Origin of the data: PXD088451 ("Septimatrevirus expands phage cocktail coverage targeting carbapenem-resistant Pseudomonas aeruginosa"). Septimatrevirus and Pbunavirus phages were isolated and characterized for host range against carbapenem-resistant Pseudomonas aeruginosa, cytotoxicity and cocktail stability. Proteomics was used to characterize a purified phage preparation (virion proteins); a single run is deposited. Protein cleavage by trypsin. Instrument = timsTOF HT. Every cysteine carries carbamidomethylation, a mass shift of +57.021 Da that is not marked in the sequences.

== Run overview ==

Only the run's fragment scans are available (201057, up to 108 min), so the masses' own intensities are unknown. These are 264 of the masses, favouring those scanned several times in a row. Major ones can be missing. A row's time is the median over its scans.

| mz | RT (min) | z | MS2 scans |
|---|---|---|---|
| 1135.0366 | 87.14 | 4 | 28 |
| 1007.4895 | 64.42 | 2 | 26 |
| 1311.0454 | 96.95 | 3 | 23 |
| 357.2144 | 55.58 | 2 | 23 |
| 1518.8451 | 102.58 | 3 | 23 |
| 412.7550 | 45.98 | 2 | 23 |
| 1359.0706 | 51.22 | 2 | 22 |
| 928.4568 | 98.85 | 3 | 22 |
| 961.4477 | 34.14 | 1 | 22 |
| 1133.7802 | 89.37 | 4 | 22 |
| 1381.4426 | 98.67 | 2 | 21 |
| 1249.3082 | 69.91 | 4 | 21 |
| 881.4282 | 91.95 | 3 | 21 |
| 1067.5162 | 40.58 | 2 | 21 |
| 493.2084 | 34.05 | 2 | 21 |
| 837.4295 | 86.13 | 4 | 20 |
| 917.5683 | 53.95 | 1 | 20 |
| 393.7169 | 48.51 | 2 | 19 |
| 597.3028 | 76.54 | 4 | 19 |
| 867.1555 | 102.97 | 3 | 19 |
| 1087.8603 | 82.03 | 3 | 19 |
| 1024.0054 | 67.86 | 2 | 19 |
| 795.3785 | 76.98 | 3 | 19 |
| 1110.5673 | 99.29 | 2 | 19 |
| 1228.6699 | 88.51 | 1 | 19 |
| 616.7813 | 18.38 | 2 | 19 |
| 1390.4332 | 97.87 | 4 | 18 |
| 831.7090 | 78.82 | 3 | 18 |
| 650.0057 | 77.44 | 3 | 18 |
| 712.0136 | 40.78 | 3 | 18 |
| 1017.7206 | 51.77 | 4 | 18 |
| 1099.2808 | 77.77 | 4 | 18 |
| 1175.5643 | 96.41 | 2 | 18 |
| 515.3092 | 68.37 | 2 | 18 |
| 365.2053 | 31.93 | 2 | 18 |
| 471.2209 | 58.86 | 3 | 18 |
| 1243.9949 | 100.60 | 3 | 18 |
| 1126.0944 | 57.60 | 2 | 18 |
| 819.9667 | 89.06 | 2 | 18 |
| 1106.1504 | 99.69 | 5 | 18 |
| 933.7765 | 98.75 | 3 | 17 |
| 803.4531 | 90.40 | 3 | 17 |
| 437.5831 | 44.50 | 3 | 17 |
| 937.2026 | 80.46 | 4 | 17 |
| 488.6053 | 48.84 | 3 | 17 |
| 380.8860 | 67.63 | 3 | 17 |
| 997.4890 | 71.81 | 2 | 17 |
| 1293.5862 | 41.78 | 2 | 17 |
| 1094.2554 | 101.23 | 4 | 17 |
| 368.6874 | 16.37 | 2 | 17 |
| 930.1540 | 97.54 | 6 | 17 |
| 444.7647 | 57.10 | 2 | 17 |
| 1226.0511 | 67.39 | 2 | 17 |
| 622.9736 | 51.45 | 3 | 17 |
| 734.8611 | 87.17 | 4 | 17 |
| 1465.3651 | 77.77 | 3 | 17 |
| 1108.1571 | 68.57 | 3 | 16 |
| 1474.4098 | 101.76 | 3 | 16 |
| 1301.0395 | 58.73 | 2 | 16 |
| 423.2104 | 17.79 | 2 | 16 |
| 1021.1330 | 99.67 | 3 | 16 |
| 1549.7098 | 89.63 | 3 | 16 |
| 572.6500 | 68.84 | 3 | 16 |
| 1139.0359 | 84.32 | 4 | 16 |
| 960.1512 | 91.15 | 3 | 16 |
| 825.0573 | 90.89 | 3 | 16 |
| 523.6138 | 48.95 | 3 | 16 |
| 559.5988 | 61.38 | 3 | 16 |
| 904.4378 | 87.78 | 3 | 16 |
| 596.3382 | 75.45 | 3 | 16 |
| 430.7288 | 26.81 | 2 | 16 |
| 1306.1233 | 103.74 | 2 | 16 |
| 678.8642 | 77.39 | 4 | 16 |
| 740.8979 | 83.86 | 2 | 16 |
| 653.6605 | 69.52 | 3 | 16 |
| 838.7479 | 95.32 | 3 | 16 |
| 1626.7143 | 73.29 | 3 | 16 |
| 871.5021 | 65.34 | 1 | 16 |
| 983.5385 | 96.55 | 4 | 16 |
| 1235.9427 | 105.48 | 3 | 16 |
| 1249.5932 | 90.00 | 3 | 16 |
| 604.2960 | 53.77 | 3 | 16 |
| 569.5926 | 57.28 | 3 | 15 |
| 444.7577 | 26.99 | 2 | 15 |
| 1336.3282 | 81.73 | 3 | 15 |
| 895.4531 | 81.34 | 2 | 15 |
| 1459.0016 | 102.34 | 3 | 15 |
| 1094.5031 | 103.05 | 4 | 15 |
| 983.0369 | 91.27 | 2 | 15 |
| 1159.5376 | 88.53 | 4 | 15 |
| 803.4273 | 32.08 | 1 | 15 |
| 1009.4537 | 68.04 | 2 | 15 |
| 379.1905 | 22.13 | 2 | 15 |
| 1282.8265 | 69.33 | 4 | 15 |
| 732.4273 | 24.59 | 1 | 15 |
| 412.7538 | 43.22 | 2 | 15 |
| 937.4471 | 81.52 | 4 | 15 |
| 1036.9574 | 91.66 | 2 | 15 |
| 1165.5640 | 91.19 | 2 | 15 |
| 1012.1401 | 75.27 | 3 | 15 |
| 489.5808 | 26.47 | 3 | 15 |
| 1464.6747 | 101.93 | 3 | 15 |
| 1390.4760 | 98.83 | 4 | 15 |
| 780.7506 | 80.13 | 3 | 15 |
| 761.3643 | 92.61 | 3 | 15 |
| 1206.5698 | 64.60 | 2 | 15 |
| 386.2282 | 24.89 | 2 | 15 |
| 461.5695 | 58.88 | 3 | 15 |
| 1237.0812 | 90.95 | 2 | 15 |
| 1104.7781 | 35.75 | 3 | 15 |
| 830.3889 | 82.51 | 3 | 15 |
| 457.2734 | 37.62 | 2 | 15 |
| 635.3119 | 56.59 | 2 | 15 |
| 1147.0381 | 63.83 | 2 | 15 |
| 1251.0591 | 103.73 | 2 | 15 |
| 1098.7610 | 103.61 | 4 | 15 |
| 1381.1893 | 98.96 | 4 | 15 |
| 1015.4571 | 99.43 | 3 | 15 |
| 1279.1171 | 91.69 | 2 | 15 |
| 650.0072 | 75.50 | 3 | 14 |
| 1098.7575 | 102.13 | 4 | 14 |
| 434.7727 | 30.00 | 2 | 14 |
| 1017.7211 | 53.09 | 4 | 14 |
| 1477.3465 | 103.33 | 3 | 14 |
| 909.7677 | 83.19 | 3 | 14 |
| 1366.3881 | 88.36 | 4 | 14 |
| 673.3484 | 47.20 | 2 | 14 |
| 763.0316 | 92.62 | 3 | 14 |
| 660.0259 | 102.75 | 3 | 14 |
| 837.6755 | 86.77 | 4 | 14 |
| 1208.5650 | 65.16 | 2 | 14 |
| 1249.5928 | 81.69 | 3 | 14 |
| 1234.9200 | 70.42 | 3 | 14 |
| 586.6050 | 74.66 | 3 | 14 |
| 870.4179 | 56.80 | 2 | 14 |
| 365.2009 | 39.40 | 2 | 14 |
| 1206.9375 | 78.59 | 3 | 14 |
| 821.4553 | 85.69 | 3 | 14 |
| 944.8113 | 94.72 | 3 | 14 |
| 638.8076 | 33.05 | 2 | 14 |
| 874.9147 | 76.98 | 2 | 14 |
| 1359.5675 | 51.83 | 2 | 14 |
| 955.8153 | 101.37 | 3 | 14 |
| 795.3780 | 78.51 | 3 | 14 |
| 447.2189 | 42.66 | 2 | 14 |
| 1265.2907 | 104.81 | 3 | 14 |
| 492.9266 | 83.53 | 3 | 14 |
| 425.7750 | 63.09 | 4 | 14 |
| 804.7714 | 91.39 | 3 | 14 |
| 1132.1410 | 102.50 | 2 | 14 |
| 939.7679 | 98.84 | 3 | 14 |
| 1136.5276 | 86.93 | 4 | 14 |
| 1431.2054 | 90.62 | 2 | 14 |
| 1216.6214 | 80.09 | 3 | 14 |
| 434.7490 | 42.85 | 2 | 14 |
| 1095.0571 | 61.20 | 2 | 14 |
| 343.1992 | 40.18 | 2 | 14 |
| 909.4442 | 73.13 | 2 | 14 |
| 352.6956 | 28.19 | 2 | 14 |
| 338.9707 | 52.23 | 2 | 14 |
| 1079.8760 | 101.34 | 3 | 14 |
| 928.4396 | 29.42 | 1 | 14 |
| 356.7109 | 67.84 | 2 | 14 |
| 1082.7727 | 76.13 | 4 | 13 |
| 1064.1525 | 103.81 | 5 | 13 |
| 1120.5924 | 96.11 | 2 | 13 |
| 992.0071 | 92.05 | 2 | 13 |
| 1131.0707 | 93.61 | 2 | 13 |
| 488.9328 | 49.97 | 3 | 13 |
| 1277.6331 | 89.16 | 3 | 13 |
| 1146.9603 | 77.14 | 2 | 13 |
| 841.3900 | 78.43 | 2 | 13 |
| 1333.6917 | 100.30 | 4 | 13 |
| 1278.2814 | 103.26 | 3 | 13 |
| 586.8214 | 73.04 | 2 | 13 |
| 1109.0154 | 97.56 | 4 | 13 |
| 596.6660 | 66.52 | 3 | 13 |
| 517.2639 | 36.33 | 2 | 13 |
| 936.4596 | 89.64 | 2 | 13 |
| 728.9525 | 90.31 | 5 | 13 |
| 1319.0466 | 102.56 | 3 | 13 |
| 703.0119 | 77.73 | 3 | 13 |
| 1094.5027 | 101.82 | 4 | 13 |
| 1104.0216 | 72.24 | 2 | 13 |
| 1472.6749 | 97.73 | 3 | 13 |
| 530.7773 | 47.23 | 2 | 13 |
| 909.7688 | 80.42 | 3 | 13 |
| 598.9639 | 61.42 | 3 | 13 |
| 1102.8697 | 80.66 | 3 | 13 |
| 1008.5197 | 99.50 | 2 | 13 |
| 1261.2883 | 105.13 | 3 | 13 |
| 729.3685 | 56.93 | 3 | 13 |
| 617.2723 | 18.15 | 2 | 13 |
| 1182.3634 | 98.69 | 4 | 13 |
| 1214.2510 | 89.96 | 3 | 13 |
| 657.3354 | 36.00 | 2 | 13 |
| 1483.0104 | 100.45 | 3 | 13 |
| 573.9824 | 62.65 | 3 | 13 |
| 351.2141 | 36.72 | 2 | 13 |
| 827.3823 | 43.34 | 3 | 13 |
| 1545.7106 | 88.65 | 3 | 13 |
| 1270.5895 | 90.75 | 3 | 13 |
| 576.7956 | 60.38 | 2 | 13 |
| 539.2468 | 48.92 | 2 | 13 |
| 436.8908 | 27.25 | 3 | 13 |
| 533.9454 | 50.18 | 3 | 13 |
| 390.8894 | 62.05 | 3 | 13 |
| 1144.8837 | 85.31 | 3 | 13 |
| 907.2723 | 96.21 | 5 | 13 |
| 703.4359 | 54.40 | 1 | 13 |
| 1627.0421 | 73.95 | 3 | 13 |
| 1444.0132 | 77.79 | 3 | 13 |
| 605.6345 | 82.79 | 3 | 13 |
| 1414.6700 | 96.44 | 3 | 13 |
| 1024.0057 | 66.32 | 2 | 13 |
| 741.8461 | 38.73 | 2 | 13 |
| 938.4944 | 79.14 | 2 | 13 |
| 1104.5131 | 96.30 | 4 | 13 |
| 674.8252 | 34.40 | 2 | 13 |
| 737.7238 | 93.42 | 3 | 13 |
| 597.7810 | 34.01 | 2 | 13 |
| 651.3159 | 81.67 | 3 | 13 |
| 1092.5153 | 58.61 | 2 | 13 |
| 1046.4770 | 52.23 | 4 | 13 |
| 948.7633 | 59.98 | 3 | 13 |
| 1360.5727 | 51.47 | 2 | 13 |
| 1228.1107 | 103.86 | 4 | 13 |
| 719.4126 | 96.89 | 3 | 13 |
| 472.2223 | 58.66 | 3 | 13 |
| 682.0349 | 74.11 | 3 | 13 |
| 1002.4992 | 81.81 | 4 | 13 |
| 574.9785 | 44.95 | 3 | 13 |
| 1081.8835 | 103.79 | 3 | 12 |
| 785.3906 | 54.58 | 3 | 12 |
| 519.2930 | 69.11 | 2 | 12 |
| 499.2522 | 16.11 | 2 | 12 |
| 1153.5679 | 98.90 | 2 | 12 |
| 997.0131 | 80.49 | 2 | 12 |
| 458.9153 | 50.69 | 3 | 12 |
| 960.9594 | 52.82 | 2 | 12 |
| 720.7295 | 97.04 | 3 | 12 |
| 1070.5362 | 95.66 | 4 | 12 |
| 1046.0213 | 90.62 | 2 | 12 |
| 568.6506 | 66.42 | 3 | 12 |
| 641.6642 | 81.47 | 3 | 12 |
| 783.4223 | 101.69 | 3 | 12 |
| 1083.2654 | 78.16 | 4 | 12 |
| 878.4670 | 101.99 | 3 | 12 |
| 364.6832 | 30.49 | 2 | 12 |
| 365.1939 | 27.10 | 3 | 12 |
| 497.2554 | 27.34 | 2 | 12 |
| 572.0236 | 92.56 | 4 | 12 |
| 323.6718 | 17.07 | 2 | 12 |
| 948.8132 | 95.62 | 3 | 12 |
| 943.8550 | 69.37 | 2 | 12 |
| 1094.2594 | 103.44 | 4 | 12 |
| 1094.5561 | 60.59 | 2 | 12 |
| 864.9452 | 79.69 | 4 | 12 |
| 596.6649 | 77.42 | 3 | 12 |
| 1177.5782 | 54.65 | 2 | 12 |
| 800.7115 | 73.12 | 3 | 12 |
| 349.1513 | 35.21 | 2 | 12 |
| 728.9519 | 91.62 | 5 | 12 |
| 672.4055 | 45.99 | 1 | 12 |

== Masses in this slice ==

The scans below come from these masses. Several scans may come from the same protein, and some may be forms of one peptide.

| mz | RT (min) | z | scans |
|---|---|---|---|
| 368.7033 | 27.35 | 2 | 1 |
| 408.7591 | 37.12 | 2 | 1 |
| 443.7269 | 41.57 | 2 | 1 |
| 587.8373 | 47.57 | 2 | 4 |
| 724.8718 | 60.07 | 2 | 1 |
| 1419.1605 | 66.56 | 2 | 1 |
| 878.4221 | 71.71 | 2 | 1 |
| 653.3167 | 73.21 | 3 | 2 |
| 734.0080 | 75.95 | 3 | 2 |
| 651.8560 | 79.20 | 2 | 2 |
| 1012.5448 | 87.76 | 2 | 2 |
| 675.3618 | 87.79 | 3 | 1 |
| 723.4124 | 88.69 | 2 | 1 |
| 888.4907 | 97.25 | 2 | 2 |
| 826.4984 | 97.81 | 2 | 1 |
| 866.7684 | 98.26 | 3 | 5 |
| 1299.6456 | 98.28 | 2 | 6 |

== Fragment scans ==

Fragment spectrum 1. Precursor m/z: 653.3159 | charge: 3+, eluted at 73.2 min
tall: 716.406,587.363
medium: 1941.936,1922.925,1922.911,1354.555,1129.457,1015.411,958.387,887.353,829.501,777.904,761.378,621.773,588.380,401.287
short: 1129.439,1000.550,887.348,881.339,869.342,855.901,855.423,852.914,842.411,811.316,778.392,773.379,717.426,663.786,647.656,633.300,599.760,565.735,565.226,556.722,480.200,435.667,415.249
Rank 1: FTEHENEAGNLEWLIR
Probability correct: 99%
Next best: none
Annotated peaks: y4 (587.363), y5 (716.406), b11^2+ (621.773), y3 (401.287), b10 (1129.457), b9 (1015.411), b7 (887.353), b8 (958.387), b12-17 (1354.555), y6 (829.501), y8 (1000.550), b10^2+ (565.226), b10-17^2+ (556.722), b7-17^2+ (435.667), b7-18 (869.342), y14^2+ (855.423), y6^2+ (415.249)

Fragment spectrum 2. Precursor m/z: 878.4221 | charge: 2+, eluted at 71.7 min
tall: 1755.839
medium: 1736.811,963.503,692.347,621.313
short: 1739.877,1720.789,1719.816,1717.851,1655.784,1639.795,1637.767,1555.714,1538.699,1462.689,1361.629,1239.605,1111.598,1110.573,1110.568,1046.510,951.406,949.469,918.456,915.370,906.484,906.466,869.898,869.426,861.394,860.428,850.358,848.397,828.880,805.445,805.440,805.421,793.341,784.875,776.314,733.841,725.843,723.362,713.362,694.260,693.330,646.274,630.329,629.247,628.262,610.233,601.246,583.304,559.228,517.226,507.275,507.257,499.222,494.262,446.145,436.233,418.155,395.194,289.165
Rank 1: VTSNDEFGTLANAFNR
Probability correct: 99%
Next best: none
Annotated peaks: prec (1755.839), y6 (692.347), y9 (963.503), y5 (621.313), y14 (1555.714), y10 (1110.568), y3 (436.233), b7 (793.341), b6 (646.274), y4 (507.275), y7 (805.440), b5 (517.226), y14-17 (1538.699), b6-17 (629.247), prec-18^2+ (869.426), y2 (289.165), prec-17^2+ (869.898), y15^2+ (828.880), b7-17 (776.314), internal-TSND (418.155), b6-18 (628.262), y8 (906.484), b9 (951.406), b5-18 (499.222), y11 (1239.605), y13-18^2+ (725.843), b8 (850.358)

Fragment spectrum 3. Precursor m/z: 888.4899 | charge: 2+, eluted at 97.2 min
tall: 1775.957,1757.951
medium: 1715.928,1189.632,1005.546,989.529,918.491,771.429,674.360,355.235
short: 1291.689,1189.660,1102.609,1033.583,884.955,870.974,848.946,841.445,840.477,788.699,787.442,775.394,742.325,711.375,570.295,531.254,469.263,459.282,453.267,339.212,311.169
Rank 1: QLLMTSIAFPLELDGK
Probability correct: 90%
Next best: none
Annotated peaks: y7 (771.429), y9 (989.529), y8 (918.491), b3 (355.235), b6 (674.360), b9 (1005.546), b7 (787.442), b10 (1102.609), b5-17 (570.295), b8-18 (840.477), y13^2+ (711.375), b8-17 (841.445), y11 (1189.660)

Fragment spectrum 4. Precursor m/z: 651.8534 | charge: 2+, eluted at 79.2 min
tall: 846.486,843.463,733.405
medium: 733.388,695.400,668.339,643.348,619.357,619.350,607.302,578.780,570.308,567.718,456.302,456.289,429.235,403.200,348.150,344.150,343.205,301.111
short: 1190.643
Rank 1: IDDILNYLPAR
Probability correct: 90%
Next best: none
Annotated peaks: y7 (846.486), y6 (733.405), y5 (619.357), b3 (344.150), b5 (570.308), y4 (456.289), y3 (343.205), prec-17^2+ (643.348)

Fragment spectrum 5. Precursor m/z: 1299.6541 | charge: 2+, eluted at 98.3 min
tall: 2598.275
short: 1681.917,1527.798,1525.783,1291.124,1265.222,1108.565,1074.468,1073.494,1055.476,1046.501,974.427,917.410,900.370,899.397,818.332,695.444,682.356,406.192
Rank 1: YGYDFATVGVPGLTFNTIYLSGDK
Probability correct: 60%
Next best: none
Annotated peaks: prec (2598.275), b10-18 (1055.476), b10 (1073.494), b8 (917.410), prec-17^2+ (1291.124), y4 (406.192), y14 (1525.783), b8-18 (899.397), b9 (974.427), b7 (818.332)

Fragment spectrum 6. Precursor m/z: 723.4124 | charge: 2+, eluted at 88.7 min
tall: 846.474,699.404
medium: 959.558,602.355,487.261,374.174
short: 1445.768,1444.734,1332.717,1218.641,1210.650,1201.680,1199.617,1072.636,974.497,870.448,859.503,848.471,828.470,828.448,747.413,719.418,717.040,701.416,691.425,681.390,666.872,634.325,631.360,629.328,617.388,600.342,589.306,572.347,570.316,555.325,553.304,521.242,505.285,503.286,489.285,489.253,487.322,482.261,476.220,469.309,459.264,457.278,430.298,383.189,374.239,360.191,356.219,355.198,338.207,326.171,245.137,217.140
Rank 1: IMEILFPN[+0.9840]GLVAK
Probability correct: 99%
Next best: none
From: 3'-phosphatase, 5'-polynucleotide kinase (A0A6M4B9T2, Pseudomonas phage Epa15)
Annotated peaks: y7 (699.404), y8 (846.474), b3 (374.174), y9 (959.558), b4 (487.261), y6 (602.355), y11 (1201.680), a4 (459.264), b5 (600.342), y10 (1072.636), b6 (747.413), a5 (572.347), y5 (487.322), b11-18 (1210.650), internal-EILF (503.286), internal-EIL (356.219), internal-PN[+0.9840]GLV (482.261), y4 (430.298), a2 (217.140), internal-EIL-18 (338.207), a6 (719.418), y12 (1332.717), y12^2+ (666.872)

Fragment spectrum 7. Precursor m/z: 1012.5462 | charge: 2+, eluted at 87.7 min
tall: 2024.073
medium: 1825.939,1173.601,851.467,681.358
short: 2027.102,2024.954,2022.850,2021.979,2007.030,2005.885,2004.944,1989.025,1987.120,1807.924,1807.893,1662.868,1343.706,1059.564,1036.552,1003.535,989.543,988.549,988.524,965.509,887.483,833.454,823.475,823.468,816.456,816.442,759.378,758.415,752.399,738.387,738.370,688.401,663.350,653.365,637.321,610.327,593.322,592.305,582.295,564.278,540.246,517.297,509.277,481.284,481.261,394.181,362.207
Rank 1: VVYFTAGINATAGELADIAK
Probability correct: 99%
Next best: none
From: Virion structural protein (S3_013, A0A3S8G5V2, Pseudomonas phage vB_PaeS_SCUT-S3)
Annotated peaks: prec (2024.073), b6 (681.358), b8 (851.467), y18 (1825.939), y12 (1173.601), b7 (738.387), y17 (1662.868), y8 (816.442), y9 (887.483), prec-18^2+ (1003.535), b3 (362.207), y16^2+ (758.415), b5 (610.327), b6-18 (663.350), y10 (988.524), b4 (509.277), y5 (517.297), b8-18 (833.454), y11 (1059.564), b10 (1036.552), y14 (1343.706), b5-18 (592.305), a8 (823.468), b9 (965.509), y18-18 (1807.924), a6 (653.365)

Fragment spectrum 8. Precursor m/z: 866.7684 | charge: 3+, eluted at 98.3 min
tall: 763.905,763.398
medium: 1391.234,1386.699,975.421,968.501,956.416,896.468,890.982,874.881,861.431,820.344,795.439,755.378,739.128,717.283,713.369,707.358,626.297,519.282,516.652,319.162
Rank 1: YGYDFATVGVPGLTFNTIYLSGDK
Probability correct: 90%
Next best: none
Annotated peaks: y14^2+ 13C (763.905), y14^2+ (763.398), y7 (795.439), y8 (896.468), y19-17^2+ (968.501), y3 (319.162), b6 (717.283), y17^2+ (890.982), b9-18 (956.416), y5 (519.282)

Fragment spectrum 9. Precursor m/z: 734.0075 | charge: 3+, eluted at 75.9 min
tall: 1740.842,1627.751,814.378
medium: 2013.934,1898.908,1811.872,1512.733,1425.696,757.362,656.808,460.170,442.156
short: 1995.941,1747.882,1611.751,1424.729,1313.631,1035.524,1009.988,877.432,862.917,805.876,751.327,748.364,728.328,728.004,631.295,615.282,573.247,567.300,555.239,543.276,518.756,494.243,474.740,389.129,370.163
Rank 1: DADSALDSINYSAFVHATM[+15.9949]R
Probability correct: 99%
Next best: none
From: 3'-phosphatase, 5'-polynucleotide kinase (A0A6M4B9T2, Pseudomonas phage Epa15)
Annotated peaks: y14 (1627.751), y15 (1740.842), y14^2+ (814.378), y17 (1898.908), y16 (1811.872), y18 (2013.934), y13 (1512.733), y12 (1425.696), b5-18 (442.156), b5 (460.170), y11^2+ (656.808), y16-64 (1747.882), y5 (631.295), b6-18 (555.239), b6 (573.247), y18-18 (1995.941), y7 (877.432), b4 (389.129), y14-17^2+ (805.876), prec-17^3+ (728.328), prec-18^3+ (728.004), y4 (494.243), y13-17^2+ (748.364), y5-64 (567.300), y8^2+ (474.740)

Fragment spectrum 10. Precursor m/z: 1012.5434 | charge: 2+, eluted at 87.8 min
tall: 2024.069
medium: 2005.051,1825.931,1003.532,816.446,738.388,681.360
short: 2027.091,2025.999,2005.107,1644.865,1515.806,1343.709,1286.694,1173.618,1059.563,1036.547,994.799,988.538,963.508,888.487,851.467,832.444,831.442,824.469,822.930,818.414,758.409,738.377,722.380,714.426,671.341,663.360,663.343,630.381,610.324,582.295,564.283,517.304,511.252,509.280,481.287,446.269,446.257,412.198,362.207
Same precursor as scan 7 and at about the same time. Recurring here: that scan's y5, y8, y10, y11, y12, y14, y16^2+ and y18.
Rank 1: VVYFTAGINATAGELADIAK
Probability correct: 99%
Next best: none
From: Virion structural protein (S3_013, A0A3S8G5V2, Pseudomonas phage vB_PaeS_SCUT-S3)
Annotated peaks: prec (2024.069), prec-18^2+ (1003.532), y18 (1825.931), b6 (681.360), y8 (816.446), b5 (610.324), y14-18^2+ (663.360), b8 (851.467), y10 (988.538), b7 (738.377), y5 (517.304), y14 (1343.709), y16 (1515.806), y4 (446.257), y11 (1059.563), y12 (1173.618), b3 (362.207), b6-18 (663.343), y16^2+ (758.409), y6 (630.381), b4 (509.280), b10 (1036.547), internal-VYFT (511.252), y17-18^2+ (822.930), y13 (1286.694), y17-18 (1644.865)

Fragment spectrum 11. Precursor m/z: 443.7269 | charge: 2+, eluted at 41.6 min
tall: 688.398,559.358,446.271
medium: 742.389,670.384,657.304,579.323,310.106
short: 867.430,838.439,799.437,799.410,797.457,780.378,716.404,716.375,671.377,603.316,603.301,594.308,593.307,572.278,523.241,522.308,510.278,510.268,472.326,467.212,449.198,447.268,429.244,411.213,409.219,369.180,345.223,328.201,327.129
Rank 1: SGYGLAYR
Probability correct: 90%
Next best: none
Annotated peaks: y5 (579.323), y6 (742.389), y4 (522.308), y7 (799.410), y3 (409.219)

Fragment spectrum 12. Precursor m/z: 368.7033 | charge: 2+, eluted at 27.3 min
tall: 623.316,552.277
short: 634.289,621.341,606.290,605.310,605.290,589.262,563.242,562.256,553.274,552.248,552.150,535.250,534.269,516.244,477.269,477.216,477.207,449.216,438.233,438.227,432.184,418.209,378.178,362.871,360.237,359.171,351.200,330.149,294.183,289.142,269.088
Rank 1: LANSGFK
Probability correct: 95%
Next best: none
From: 3'-phosphatase, 5'-polynucleotide kinase (A0A6M4B9T2, Pseudomonas phage Epa15)
Annotated peaks: y6 (623.316), y5 (552.277), y5-17 (535.250), y6-17 (606.290), y4 (438.233), y3 (351.200), y2 (294.183), y6-18 (605.310), y5-18 (534.269)

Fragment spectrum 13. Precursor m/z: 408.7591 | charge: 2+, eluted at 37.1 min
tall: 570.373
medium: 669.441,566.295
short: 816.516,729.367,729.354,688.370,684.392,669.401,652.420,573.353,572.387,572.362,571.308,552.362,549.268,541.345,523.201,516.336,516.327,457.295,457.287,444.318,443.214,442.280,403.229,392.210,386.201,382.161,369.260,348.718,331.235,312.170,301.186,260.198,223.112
Rank 1: FVLRPGK
Probability correct: 95%
Next best: none
Annotated peaks: y5 (570.373), y6 (669.441), y4 (457.287), y3 (301.186), internal-VLR (369.260), b4 (516.327)

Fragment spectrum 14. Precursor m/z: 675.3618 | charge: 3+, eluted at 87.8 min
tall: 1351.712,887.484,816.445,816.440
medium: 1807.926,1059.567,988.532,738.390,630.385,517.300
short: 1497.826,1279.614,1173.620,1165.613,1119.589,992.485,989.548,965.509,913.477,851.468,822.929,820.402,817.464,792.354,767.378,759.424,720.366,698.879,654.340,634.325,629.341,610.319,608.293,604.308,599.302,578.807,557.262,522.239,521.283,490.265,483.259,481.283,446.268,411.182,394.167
Same neutral mass as scan 10, at another charge and at about the same time. Shared peaks include that scan's b8, y4, y5, y6, y8, y10, y11 and y12.
Rank 1: VVYFTAGINATAGELADIAK
Probability correct: 99%
Next best: none
From: Virion structural protein (S3_013, A0A3S8G5V2, Pseudomonas phage vB_PaeS_SCUT-S3)
Annotated peaks: y9 (887.484), y8 (816.445), b7 (738.390), y6 (630.385), y5 (517.300), y11 (1059.567), y10 (988.532), y18-18 (1807.926), y15-18^2+ (698.879), b5 (610.319), y7 (759.424), y4 (446.268), b11-18 (1119.589), b9 (965.509), b8 (851.468), y12 (1173.620), y18^2+ (913.477), b7-18 (720.366), y11-18^2+ (521.283), y12-17^2+ (578.807), y17-18^2+ (822.929)

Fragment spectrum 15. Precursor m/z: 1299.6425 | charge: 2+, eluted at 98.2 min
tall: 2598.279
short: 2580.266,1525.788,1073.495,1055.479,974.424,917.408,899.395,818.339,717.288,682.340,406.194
Rank 1: YGYDFATVGVPGLTFNTIYLSGDK
Probability correct: 90%
Next best: none
Annotated peaks: prec (2598.279), b10 (1073.495), y14 (1525.788), b8 (917.408), b8-18 (899.395), b10-18 (1055.479), y6 (682.340), b6 (717.288), b9 (974.424), y4 (406.194), b7 (818.339)

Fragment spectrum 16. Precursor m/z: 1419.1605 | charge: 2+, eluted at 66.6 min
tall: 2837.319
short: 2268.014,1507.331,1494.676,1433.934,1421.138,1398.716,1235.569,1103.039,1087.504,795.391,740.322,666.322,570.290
Rank 1: LNAAAEPQYEVLVAN[+0.9840]GAANAEYGETDR
Probability correct: 40%
Next best: LNAAAEPQYEVLVANGAAN[+0.9840]AEYGETDR 10%
The site of the modification is ambiguous.
From: Virion structural protein (S3_013, A0A3S8G5V2, Pseudomonas phage vB_PaeS_SCUT-S3), if the peptide is right
Annotated peaks for the first candidate: prec (2837.319), y21 (2268.014), b6 (570.290), b10 (1087.504), y6 (740.322), b8 (795.391), b13 (1398.716)

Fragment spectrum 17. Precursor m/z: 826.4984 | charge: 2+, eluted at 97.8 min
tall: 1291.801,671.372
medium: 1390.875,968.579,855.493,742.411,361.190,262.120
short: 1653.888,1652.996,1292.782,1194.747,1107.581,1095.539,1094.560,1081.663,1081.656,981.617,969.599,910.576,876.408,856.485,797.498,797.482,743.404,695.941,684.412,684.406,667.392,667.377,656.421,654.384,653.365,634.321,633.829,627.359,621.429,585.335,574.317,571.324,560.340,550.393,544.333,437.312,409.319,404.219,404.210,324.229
Rank 1: FNVPLLLIAPGIQEK
Probability correct: 99%
Next best: none
Annotated peaks: y12 (1291.801), y6 (671.372), y8 (855.493), y7 (742.411), y13 (1390.875), y9 (968.579), b2 (262.120), b3 (361.190), b7 (797.498), b8 (910.576), y13^2+ (695.941), y10 (1081.663), b9 (981.617), internal-PLLL (437.312), b6 (684.406), y5 (574.317), internal-PLL (324.229), b6-17 (667.377), y3 (404.210), y6-18 (653.365), y11 (1194.747), b5 (571.324)

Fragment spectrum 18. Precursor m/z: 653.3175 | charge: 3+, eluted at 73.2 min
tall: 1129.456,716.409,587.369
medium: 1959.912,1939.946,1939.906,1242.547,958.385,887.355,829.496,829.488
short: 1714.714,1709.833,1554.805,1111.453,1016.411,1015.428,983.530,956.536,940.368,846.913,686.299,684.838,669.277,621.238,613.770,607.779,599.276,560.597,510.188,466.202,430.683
The same precursor as scan 1 and at about the same time. Shared peaks include scan 1's b7, b8, b9, b10, y4, y5 and y6.
Rank 1: FTEHENEAGNLEWLIR
Probability correct: 90%
Next best: none
Annotated peaks: y4 (587.369), y5 (716.409), b10 (1129.456), y6 (829.496), b8 (958.385), b11 (1242.547), b7 (887.355), y14 (1709.833), y8-17 (983.530), b9 (1015.428), b8-18 (940.368), y14-17^2+ (846.913), b10-18 (1111.453), b12^2+ (686.299)

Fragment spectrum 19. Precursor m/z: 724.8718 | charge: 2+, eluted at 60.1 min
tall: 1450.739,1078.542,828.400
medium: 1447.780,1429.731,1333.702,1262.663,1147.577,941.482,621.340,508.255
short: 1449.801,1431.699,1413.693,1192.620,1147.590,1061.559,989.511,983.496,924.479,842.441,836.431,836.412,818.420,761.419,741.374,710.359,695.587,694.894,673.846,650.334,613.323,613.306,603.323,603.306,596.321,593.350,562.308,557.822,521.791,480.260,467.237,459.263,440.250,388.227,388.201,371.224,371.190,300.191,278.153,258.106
Rank 1: DAALHLSQFYQR
Probability correct: 99%
Next best: none
Annotated peaks: y8 (1078.542), y6 (828.400), y7 (941.482), b6 (621.340), b5 (508.255), y10 (1262.663), y11 (1333.702), y9^2+ (596.321), y5 (741.374), b4 (371.190), b3 (258.106), a5 (480.260), y4 (613.306), b9 (983.496), b8-18 (818.420), b6-18 (603.323), b8 (836.431)

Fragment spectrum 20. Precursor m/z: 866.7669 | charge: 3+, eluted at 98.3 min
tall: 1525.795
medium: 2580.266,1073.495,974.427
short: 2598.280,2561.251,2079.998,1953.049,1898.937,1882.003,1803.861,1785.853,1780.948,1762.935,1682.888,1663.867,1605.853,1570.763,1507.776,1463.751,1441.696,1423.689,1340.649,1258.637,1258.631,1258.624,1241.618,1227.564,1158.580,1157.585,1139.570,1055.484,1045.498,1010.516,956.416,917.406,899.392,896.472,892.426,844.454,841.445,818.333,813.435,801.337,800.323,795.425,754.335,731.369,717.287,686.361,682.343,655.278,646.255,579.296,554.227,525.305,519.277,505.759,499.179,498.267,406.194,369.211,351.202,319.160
Same precursor as scan 8 and at about the same time. The peaks in common include that scan's b6, y3, y5, y7 and y8.
Rank 1: YGYDFATVGVPGLTFNTIYLSGDK
Probability correct: 99%
Next best: none
Annotated peaks: y14 (1525.795), b10 (1073.495), b9 (974.427), y14-18 (1507.776), y6 (682.343), y9 (1010.516), b8 (917.406), b8-18 (899.392), b10-18 (1055.484), b17 (1803.861), y8 (896.472), y7 (795.425), y4 (406.194), b6 (717.287), y10-18 (1139.570), y10 13C (1158.580), y10 (1157.585), b15-18 (1570.763), b9-18 (956.416), b7 (818.333), y17 (1780.948), b18-18 (1898.937), b14 (1441.696), a10 (1045.498), y11 (1258.631), b12 (1227.564), b17-18 (1785.853), y10^2+ (579.296), prec (2598.280), y16^2+ (841.445), y5 (519.277), b5 (646.255), b7-18 (800.323), b13 (1340.649), y18 (1882.003), y16-18 (1663.867), b4 (499.179), b14-18 (1423.689), y11-17 (1241.618), b19 (2079.998), y19 (1953.049), internal-PGLT (369.211), y17-18 (1762.935), y12^2+ (686.361), y3 (319.160), y9^2+ (505.759)

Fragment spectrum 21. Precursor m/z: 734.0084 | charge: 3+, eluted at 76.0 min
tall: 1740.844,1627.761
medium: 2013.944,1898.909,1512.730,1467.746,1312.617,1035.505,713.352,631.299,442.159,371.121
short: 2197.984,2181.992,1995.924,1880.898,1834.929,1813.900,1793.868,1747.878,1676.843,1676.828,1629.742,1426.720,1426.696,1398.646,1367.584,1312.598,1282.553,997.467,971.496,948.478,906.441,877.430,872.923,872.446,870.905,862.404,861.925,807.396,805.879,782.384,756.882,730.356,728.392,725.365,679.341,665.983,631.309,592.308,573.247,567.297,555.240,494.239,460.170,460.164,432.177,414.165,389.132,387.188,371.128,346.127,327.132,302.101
The same precursor as scan 9 and at about the same time. Shared peaks include scan 9's y4, y5, y7, y13, y14, y15, y17 and y18.
Rank 1: DADSALDSINYSAFVHATM[+15.9949]R
Probability correct: 99%
Next best: none
From: 3'-phosphatase, 5'-polynucleotide kinase (A0A6M4B9T2, Pseudomonas phage Epa15)
Annotated peaks: y14 (1627.761), y15 (1740.844), y13 (1512.730), y17 (1898.909), y11 (1312.617), y18 (2013.944), b5-18 (442.159), y12^2+ (713.352), y9 (1035.505), y5 (631.299), b4-18 (371.121), y4 (494.239), y16^2+ (906.441), y7 (877.430), b5 (460.170), y18-18 (1995.924), y15-64 (1676.843), y6 (730.356), b4 (389.132), y16-18 (1793.868), b3 (302.101), y15-18^2+ (861.925), a5 (432.177), y8 (948.478), y15-17^2+ (862.404), b6 (573.247), b6-18 (555.240), y16-64 (1747.878), y17-18 (1880.898), internal-DSAL (387.188), y14-17^2+ (805.879), y5-64 (567.297)

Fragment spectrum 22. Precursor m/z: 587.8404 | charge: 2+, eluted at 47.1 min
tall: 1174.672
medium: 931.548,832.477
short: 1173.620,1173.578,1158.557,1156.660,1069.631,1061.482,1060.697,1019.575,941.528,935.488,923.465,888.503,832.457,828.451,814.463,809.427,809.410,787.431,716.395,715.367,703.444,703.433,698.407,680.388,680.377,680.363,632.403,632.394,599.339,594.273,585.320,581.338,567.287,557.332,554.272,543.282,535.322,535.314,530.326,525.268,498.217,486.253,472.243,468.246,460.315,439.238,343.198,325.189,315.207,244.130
Rank 1: DKVEATALLSK
Probability correct: 99%
Next best: none
Annotated peaks: prec (1174.672), y8 (832.477), y9 (931.548), y7 (703.433), b3 (343.198), y6 (632.394), y10^2+ (530.326), b4 (472.243), y8-18 (814.463), y4 (460.315), b8 (828.451), b9 (941.528), b7 (715.367), b2 (244.130), b3-18 (325.189), b5-18 (525.268), a3 (315.207), b5 (543.282)

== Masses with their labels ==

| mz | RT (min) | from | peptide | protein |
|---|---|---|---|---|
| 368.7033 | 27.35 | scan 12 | LANSGFK | 3'-phosphatase, 5'-polynucleotide kinase (A0A6M4B9T2) |
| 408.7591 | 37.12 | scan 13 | FVLRPGK | - |
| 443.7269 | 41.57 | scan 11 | SGYGLAYR | - |
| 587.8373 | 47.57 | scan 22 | DKVEATALLSK | - |
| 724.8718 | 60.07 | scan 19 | DAALHLSQFYQR | - |
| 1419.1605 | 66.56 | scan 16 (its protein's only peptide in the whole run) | LNAAAEPQYEVLVAN[+0.9840]GAANAEYGETDR (only a guess) | Virion structural protein (A0A3S8G5V2), if the peptide is right (rests on one peptide) |
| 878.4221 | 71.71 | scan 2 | VTSNDEFGTLANAFNR | - |
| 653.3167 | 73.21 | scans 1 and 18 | FTEHENEAGNLEWLIR | - |
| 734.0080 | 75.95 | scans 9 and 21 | DADSALDSINYSAFVHATM[+15.9949]R | 3'-phosphatase, 5'-polynucleotide kinase (A0A6M4B9T2) |
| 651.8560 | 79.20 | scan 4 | IDDILNYLPAR | - |
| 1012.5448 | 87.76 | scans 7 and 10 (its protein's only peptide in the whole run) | VVYFTAGINATAGELADIAK | Virion structural protein (A0A3S8G5V2) (rests on one peptide) |
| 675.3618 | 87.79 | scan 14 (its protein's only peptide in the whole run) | VVYFTAGINATAGELADIAK | Virion structural protein (A0A3S8G5V2) (rests on one peptide) |
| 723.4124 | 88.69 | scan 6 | IMEILFPN[+0.9840]GLVAK | 3'-phosphatase, 5'-polynucleotide kinase (A0A6M4B9T2) |
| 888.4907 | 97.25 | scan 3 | QLLMTSIAFPLELDGK | - |
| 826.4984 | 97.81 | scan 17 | FNVPLLLIAPGIQEK | - |
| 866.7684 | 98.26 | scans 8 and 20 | YGYDFATVGVPGLTFNTIYLSGDK | - |
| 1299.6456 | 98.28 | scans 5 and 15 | YGYDFATVGVPGLTFNTIYLSGDK | - |

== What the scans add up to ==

- Scans 6, 9, 12 and 21: 3 peptides of 3'-phosphatase, 5'-polynucleotide kinase (A0A6M4B9T2, Pseudomonas phage Epa15). These scans cover residues 267-279 and 300-326 of its 338 residues.